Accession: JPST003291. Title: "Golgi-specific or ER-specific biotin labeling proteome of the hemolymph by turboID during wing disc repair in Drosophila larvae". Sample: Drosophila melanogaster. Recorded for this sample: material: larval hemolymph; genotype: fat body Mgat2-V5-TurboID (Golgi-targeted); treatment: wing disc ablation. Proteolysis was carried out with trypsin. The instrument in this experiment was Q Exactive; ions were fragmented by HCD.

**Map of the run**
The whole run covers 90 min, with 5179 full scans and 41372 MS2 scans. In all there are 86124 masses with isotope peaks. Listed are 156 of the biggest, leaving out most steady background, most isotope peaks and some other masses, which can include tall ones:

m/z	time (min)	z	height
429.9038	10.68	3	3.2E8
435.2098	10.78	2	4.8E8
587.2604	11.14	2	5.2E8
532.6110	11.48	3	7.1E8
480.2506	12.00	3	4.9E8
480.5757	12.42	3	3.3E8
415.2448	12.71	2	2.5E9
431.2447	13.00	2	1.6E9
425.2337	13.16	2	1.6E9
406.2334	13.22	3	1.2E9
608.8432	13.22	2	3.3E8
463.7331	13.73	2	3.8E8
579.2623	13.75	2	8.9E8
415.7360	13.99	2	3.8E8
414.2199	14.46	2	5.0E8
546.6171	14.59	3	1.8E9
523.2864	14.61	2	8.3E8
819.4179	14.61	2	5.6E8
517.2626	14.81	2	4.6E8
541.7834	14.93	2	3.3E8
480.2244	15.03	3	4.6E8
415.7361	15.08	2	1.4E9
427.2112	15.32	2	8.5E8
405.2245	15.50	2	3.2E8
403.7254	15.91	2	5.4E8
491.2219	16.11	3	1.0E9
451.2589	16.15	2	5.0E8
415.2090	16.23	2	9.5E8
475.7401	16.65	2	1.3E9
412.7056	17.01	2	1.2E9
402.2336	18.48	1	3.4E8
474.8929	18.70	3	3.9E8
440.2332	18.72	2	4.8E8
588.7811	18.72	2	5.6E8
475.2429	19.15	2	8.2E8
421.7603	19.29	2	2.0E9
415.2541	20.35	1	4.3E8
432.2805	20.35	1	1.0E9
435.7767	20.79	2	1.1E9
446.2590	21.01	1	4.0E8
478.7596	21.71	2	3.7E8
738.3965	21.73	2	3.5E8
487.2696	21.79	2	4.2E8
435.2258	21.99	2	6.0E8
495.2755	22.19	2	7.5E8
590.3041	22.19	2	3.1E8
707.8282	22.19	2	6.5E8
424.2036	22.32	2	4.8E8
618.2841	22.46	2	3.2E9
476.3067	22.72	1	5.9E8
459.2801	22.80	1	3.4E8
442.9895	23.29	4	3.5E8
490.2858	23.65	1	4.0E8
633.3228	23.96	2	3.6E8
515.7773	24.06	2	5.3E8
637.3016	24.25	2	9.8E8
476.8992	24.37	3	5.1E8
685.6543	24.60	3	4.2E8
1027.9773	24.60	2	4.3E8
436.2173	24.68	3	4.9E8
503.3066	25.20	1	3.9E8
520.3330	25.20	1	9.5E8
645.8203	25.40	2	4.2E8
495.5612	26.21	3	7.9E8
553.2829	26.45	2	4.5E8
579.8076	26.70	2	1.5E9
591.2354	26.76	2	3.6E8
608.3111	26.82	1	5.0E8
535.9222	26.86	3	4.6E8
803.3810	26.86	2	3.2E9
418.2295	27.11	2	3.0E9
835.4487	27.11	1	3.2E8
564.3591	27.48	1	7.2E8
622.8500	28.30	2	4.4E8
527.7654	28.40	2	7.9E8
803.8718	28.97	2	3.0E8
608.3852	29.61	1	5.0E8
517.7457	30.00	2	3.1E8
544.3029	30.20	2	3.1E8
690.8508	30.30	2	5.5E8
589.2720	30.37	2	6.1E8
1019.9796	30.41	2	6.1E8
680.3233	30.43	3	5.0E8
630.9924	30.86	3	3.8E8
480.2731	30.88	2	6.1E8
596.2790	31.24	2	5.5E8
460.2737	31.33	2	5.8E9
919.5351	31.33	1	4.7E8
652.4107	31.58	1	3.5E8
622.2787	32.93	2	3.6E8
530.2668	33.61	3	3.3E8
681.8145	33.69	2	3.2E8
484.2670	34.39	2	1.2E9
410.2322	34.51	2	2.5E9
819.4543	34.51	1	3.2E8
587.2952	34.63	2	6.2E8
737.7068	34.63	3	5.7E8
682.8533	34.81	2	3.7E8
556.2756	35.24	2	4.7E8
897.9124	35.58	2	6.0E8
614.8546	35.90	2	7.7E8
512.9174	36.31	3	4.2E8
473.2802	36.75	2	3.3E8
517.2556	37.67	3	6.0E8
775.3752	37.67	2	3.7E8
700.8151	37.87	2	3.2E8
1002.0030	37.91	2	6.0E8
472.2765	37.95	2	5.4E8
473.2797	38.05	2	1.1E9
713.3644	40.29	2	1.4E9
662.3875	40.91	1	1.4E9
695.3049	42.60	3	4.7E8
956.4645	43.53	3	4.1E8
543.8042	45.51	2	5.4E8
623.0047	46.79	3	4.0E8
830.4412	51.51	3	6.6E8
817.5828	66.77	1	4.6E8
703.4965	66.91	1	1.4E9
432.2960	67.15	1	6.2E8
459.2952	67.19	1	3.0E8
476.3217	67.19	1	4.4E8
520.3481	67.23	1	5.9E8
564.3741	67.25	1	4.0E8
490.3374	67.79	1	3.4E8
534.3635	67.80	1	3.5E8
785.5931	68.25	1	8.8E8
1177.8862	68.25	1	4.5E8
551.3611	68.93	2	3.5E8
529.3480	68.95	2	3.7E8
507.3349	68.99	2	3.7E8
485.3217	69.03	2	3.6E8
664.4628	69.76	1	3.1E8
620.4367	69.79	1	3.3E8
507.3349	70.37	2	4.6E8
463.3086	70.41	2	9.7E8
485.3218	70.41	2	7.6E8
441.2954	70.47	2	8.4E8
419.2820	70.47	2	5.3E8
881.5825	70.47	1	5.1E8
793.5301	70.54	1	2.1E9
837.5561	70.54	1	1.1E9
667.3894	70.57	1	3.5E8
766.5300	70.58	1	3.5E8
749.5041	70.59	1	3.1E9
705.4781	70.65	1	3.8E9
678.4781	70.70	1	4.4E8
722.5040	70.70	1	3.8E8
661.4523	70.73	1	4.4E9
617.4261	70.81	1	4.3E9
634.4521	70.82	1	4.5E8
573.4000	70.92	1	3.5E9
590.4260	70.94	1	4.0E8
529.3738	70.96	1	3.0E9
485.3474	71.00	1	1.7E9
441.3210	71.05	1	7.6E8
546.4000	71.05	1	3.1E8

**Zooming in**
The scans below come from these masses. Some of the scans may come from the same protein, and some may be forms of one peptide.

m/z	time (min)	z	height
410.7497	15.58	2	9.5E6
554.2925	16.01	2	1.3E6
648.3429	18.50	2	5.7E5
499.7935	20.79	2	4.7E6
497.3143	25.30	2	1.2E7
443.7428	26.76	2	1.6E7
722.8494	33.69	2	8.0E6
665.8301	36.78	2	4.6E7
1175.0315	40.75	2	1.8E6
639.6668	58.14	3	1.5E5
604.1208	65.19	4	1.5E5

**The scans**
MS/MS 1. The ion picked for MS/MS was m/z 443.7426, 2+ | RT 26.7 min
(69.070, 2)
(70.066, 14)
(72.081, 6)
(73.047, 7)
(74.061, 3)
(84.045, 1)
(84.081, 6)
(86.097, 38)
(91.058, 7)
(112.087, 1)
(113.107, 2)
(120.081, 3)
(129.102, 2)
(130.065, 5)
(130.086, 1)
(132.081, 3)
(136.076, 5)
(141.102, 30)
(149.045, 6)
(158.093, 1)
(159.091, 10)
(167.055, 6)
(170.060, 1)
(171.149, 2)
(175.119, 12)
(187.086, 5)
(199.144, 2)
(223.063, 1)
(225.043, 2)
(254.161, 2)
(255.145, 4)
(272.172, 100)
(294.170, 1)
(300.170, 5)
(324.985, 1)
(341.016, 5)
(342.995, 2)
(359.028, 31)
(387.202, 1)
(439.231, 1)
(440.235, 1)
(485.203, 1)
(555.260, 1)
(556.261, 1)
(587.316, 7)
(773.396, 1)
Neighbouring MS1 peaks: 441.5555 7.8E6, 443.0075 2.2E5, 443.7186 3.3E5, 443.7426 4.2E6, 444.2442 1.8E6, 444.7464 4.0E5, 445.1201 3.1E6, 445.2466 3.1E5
Possible sequences:
- IWSIDPR	99%
Protein: Phenoloxidase-activating factor 2 (Sph35, Q9VL01)
Fragment ions:
y1 175.119
y2 272.172
y5 587.316
y6 773.396
b2 300.170
b3 387.202
y1-NH3 158.093
y2-H2O 254.161
y2-NH3 255.145
imm P 70.066
imm L/I 86.097
imm R-NH3 112.087
imm W 159.091

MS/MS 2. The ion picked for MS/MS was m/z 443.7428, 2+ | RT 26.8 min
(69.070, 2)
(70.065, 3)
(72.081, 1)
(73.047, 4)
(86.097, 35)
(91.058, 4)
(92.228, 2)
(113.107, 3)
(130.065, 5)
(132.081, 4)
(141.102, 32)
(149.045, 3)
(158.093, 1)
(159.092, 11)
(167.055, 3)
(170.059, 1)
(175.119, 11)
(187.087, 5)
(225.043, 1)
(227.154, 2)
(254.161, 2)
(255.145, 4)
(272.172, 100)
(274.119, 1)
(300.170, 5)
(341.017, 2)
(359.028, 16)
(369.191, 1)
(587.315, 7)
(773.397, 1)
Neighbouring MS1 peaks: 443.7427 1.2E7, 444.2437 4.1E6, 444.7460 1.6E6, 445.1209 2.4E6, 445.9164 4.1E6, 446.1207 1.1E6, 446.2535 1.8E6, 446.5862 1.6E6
Same precursor as scan 1 and at about the same time. Shared peaks include scan 1's b2, y1, y2, y5 and y6.
Possible sequences:
- IWSIDPR	98%
Protein: Phenoloxidase-activating factor 2 (Sph35, Q9VL01)
Fragment ions:
y1 175.119
y2 272.172
y5 587.315
y6 773.397
b2 300.170
y1-NH3 158.093
y2-H2O 254.161
y2-NH3 255.145
b3-H2O 369.191
internal WS 274.119
imm P 70.065
imm L/I 86.097
imm W 159.092

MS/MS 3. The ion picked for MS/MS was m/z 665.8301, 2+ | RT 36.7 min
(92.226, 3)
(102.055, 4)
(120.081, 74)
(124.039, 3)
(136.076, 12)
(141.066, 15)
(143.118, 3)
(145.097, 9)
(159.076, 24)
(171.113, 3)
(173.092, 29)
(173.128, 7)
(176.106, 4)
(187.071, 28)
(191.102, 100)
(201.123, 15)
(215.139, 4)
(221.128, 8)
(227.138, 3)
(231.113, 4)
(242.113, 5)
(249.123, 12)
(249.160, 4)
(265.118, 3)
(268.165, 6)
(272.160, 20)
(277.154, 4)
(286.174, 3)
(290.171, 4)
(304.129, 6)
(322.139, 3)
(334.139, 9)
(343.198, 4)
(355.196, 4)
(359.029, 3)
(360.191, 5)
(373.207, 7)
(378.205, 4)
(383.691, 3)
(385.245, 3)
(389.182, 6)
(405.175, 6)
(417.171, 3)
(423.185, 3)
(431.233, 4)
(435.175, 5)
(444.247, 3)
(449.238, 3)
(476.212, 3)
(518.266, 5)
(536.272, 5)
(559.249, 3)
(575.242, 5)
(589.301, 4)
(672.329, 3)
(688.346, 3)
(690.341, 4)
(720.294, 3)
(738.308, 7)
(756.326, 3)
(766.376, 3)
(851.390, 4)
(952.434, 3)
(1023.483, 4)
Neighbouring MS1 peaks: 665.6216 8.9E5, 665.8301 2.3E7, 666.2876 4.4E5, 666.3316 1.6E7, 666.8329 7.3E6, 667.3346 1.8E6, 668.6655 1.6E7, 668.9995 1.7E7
Possible sequences: none found

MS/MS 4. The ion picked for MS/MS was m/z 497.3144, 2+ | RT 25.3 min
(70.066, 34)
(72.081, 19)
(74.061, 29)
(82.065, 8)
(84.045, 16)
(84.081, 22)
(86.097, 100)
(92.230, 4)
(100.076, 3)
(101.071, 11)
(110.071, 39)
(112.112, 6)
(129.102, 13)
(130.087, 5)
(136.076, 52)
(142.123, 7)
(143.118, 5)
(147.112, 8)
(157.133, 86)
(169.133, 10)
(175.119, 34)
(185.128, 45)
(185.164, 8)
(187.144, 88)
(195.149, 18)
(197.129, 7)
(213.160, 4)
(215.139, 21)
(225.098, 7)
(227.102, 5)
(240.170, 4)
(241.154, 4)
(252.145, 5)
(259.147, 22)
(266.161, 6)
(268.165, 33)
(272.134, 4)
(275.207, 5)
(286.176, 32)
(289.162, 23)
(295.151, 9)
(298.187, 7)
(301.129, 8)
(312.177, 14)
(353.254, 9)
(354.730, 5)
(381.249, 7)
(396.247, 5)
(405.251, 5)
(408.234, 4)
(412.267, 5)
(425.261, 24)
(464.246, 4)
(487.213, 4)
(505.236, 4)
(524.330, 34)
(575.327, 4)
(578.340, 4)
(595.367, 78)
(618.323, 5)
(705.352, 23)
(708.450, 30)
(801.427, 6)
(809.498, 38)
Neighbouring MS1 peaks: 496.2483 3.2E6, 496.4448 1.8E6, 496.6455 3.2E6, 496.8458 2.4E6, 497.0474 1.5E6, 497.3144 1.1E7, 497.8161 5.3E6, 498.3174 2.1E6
Possible sequences:
- LATVALLHR	40%
Fragment ions:
y1 175.119
y2 312.177
y3 425.261
y6 708.450
y6^2+ 354.730
y7 809.498
y7^2+ 405.251
b2 185.128
b3 286.176
y2-NH3 295.151
y3-NH3 408.234
y7-H2O^2+ 396.247
b3-H2O 268.165
a2 157.133
imm V 72.081
imm T 74.061
imm L/I 86.097
imm H 110.071

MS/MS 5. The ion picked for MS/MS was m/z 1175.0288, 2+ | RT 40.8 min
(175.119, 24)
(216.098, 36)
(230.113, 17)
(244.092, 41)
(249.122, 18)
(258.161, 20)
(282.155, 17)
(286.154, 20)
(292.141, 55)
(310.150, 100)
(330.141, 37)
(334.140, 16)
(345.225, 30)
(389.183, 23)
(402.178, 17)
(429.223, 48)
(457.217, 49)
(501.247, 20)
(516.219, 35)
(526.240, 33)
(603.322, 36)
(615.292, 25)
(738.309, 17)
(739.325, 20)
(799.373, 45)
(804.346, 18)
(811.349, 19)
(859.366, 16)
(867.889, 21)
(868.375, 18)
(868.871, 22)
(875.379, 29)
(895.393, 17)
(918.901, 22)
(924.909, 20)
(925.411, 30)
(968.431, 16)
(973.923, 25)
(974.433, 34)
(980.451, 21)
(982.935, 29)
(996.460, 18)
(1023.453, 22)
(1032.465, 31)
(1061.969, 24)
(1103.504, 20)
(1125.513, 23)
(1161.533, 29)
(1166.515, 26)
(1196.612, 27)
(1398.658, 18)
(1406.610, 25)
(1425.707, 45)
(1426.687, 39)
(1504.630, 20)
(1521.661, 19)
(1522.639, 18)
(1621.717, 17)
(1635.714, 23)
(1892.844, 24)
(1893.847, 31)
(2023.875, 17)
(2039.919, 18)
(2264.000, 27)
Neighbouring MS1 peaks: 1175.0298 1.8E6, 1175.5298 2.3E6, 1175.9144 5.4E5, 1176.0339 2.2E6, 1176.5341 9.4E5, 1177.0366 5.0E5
Possible sequences: no peptide assigned

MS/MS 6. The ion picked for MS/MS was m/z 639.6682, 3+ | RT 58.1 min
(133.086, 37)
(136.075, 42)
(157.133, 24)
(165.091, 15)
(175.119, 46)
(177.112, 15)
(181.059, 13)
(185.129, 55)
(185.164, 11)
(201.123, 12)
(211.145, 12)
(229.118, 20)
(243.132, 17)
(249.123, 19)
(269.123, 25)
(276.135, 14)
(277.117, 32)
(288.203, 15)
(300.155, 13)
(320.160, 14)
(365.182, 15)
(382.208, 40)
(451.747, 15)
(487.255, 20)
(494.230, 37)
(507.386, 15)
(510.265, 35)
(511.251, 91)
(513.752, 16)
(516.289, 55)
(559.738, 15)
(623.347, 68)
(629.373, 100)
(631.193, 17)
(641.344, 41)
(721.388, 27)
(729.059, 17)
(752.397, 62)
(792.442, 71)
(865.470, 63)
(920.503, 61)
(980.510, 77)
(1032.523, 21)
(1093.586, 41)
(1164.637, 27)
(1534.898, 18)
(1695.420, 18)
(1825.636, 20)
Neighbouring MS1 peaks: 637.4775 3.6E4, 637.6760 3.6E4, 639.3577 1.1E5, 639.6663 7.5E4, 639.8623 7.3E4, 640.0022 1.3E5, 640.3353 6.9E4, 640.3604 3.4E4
Possible sequences:
- (+26)-QNLEPLFEQYINNLR	90%
Protein: Keratin, type II cytoskeletal 5 (KRT5, P13647, Homo sapiens) (or a close relative), a common contaminant
Fragment ions:
y1 175.119
y2 288.203
y4 516.289
y5 629.373
y6 792.442
y7 920.503
b2 269.123
b3 382.208
b4 511.251
b6 721.388
b3-NH3 365.182
b4-NH3 494.230
internal PL 211.145
internal LE 243.132
internal FE-CO 249.123
internal FE 277.117
internal EPLF 487.255
imm Y 136.075

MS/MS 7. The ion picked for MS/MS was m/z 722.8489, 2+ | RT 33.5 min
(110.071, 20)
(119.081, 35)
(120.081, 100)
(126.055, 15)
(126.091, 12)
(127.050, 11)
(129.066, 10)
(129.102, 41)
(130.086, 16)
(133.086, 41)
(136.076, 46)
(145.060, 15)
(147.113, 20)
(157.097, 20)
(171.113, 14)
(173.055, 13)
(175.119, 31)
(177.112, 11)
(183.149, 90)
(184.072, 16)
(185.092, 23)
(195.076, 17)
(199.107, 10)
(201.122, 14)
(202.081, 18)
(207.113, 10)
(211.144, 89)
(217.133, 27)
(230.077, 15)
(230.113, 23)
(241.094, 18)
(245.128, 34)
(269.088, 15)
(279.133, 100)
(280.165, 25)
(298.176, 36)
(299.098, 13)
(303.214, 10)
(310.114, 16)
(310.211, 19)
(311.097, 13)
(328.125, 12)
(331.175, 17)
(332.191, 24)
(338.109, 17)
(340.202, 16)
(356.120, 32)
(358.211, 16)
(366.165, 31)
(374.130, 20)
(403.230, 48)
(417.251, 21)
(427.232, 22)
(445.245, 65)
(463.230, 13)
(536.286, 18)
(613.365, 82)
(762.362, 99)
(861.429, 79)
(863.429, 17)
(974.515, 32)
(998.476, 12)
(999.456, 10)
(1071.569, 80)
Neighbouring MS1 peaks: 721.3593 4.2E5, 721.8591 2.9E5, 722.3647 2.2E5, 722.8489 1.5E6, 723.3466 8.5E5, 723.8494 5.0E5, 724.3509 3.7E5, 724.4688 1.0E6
Possible sequences:
- GDGGSPLVC[+45.9877]PIAGQK	90%
Protein: Phenoloxidase-activating factor 2 (Sph35, Q9VL01)
Fragment ions:
y1 147.113
y3 332.191
y4 403.230
y6 613.365
y7 762.362
y8 861.429
y9 974.515
y10 1071.569
y10^2+ 536.286
b2 173.055
b3 230.077
b5 374.130
y1-H2O 129.102
y1-NH3 130.086
b4-H2O 269.088
b5-H2O 356.120
a2 145.060
a3 202.081
internal SPL-H2O 280.165
internal SPL 298.176
internal PLV 310.211

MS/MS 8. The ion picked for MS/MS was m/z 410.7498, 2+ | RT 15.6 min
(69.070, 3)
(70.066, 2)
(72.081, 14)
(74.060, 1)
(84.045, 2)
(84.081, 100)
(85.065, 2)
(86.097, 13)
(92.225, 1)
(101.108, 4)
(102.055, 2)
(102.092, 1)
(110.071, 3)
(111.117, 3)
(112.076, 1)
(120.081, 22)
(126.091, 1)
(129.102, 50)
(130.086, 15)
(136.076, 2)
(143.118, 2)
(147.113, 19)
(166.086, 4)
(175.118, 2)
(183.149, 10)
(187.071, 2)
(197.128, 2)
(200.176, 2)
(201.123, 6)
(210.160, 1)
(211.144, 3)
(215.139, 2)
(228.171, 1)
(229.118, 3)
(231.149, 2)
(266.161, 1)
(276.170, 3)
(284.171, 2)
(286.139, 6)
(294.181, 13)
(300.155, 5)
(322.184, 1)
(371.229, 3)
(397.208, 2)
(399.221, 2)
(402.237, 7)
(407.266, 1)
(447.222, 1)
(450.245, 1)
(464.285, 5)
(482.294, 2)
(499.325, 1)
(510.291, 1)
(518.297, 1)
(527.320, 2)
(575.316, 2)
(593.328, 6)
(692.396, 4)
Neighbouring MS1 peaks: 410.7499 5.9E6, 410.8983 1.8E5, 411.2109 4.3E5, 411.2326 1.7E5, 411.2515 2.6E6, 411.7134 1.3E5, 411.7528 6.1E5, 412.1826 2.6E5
Possible sequences:
- KVEGLFK	99%
Protein: Neuropeptide-like 2 (Nplp2, Q9VU58)
Fragment ions:
y1 147.113
y2 294.181
y3 407.266
y4 464.285
y5 593.328
y6 692.396
b2 228.171
b5 527.320
y1-H2O 129.102
y1-NH3 130.086
y2-H2O 276.170
y5-H2O 575.316
b2-H2O 210.160
b2-NH3 211.144
b4-NH3 397.208
b5-NH3 510.291
a1 101.108
a2 200.176
a5 499.325
parent-NH3^2+ 402.237
internal VEG 286.139
internal EGL 300.155
internal VEGL 399.221
internal EGLF 447.222
imm V 72.081
imm E-H2O 84.045
imm K-NH3 84.081
imm L/I 86.097
imm E 102.055
imm F 120.081

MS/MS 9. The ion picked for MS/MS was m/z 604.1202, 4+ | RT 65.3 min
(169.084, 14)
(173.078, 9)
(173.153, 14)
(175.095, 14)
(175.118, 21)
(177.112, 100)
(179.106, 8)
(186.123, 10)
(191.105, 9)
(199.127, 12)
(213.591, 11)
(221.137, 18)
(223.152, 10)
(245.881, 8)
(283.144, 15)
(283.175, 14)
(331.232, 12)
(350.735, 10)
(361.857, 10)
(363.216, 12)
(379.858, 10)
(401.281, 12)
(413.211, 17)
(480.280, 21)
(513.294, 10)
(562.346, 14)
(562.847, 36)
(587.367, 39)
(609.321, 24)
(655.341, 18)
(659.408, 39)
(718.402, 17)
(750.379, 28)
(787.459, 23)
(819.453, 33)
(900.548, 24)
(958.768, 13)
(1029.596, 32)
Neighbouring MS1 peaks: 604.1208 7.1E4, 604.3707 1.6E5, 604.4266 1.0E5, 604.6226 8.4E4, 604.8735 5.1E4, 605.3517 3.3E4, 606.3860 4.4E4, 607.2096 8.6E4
Possible sequences: none found

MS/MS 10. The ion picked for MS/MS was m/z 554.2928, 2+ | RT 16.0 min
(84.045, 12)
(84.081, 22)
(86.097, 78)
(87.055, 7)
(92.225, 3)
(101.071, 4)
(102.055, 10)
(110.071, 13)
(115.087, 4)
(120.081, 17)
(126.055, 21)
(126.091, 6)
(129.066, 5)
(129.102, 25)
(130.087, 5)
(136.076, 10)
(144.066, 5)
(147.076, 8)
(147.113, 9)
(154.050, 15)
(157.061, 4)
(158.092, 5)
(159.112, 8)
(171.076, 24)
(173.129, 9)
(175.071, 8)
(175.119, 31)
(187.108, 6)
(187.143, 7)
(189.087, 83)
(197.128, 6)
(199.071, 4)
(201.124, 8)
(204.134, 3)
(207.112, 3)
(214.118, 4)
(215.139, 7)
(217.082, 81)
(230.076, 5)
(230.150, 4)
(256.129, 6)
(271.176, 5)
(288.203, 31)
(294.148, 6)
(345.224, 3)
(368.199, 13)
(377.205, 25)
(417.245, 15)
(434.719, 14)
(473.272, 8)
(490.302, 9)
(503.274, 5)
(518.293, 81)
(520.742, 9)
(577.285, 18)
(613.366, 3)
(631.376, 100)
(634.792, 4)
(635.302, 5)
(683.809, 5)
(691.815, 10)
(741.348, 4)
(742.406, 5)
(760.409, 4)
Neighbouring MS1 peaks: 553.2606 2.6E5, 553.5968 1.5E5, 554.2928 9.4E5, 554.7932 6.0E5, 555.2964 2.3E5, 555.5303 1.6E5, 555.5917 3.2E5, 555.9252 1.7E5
Possible sequences: unknown

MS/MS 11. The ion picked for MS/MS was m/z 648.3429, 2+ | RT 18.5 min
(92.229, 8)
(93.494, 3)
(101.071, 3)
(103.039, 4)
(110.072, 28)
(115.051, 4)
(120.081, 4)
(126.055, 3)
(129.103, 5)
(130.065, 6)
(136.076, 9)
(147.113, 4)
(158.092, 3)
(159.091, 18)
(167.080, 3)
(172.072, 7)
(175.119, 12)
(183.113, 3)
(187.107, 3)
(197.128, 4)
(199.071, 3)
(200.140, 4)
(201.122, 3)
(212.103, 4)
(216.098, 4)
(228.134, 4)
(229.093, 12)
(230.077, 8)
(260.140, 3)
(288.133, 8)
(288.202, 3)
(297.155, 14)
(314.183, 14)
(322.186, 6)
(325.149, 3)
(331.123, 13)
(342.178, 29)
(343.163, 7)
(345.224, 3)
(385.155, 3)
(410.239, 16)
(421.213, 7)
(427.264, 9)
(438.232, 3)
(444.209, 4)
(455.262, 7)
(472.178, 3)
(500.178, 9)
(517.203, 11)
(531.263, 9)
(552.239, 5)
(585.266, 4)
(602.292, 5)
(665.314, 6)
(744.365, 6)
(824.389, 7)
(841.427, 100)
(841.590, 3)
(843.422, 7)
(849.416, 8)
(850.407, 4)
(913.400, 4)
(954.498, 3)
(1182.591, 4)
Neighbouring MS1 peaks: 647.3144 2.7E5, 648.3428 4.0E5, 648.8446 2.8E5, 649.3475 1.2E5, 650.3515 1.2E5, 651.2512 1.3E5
Possible sequences:
- IGGNIPNVGQGNR	95%
Protein: FI11034p (CG4793-RC, D5SHR8)
Fragment ions:
y1 175.119
y5 531.263
y7 744.365
y8 841.427
y8^2+ 421.213
y9 954.498
y12 1182.591
b3 228.134
b4 342.178
b5 455.262
y1-NH3 158.092
y8-NH3 824.389
b4-NH3 325.149
b5-NH3 438.232
a3 200.140
a4 314.183
a5 427.264
internal GGN 229.093
imm Q 101.071

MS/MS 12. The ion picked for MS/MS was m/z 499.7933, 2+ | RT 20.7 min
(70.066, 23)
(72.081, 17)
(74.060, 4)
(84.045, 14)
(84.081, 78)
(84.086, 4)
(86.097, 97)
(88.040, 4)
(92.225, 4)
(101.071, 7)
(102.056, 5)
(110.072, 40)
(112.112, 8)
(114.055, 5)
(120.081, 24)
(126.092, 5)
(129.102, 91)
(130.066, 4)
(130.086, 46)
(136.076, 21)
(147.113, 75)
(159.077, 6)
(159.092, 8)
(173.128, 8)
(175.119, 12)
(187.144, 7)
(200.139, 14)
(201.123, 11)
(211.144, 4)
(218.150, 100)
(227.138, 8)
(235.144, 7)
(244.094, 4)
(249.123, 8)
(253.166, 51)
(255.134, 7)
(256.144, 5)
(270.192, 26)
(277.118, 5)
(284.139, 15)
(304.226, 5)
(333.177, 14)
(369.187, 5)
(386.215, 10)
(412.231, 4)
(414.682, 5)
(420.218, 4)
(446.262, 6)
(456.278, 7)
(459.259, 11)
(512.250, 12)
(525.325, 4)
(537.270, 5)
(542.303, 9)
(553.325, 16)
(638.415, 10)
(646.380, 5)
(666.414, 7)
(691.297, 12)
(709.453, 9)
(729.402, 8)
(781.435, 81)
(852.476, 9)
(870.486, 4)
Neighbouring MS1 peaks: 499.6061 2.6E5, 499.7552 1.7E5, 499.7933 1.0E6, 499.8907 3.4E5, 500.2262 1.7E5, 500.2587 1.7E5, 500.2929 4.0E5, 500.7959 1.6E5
Possible sequences:
- LRPWIDAK	99%
Protein: Phenoloxidase-activating factor 2 (Sph35, Q9VL01)
Fragment ions:
y1 147.113
y2 218.150
y3 333.177
y4 446.262
b2 270.192
b4 553.325
b5 666.414
b6 781.435
b7 852.476
y1-H2O 129.102
y1-NH3 130.086
y2-H2O 200.139
y2-NH3 201.123
b2-NH3 253.166
a5 638.415
internal PW-CO 256.144
internal PW 284.139
internal PWID 512.250
imm P 70.066
imm K-NH3 84.081
imm L/I 86.097
imm D 88.040
imm W 159.092

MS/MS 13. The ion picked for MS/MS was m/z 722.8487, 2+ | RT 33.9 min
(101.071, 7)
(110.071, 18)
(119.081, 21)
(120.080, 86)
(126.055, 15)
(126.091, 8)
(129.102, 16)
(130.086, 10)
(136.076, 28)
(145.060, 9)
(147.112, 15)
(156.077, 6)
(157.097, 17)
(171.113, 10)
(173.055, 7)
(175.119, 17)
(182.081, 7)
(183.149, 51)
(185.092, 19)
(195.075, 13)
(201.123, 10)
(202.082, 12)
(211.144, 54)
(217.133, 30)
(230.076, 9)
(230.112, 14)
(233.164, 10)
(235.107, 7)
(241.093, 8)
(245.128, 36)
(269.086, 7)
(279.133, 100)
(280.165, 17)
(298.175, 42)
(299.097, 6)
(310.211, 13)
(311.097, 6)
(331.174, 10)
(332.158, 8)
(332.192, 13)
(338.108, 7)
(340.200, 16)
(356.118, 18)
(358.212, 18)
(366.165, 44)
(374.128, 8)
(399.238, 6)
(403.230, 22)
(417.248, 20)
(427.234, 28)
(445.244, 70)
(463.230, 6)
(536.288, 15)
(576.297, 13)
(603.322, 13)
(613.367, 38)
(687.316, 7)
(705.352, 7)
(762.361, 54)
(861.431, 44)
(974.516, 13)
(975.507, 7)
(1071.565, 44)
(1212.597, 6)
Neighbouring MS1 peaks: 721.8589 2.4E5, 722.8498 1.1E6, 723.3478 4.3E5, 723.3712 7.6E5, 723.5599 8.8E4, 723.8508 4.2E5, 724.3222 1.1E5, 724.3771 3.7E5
The same precursor as scan 7 and at about the same time. Recurring here: scan 7's y3, y4, y6, y7, y8, y9, y10 and y10^2+.
Possible sequences:
- GDGGSPLVC[+45.9877]PIAGQK	90%
Protein: Phenoloxidase-activating factor 2 (Sph35, Q9VL01)
Fragment ions:
y1 147.112
y3 332.192
y4 403.230
y6 613.367
y7 762.361
y8 861.431
y9 974.516
y10 1071.565
y10^2+ 536.288
b2 173.055
b3 230.076
b5 374.128
y1-H2O 129.102
y1-NH3 130.086
b4-H2O 269.086
b5-H2O 356.118
a2 145.060
a3 202.082
internal SPL-H2O 280.165
internal SPL 298.175
internal PLV 310.211
imm Q 101.071

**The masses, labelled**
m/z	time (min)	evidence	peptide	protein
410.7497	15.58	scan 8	KVEGLFK	Nplp2
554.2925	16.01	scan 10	not assigned	-
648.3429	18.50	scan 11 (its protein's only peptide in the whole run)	IGGNIPNVGQGNR	FI11034p (D5SHR8) (rests on one peptide)
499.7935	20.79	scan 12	LRPWIDAK	Sph35
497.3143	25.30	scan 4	LATVALLHR (only a guess)	-
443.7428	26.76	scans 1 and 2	IWSIDPR	Sph35
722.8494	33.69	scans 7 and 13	GDGGSPLVC[+45.9877]PIAGQK	Sph35
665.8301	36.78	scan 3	not assigned	-
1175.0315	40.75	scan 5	not assigned	-
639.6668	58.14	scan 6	(+26)-QNLEPLFEQYINNLR	KRT5 of Homo sapiens (or a close relative), a contaminant
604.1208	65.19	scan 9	not assigned	-

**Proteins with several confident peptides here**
- Scans 1, 2, 7, 12 and 13: 3 peptides of Phenoloxidase-activating factor 2 (Sph35, Q9VL01). These scans cover residues 342-356, 386-393 and 396-402 of its 406 residues.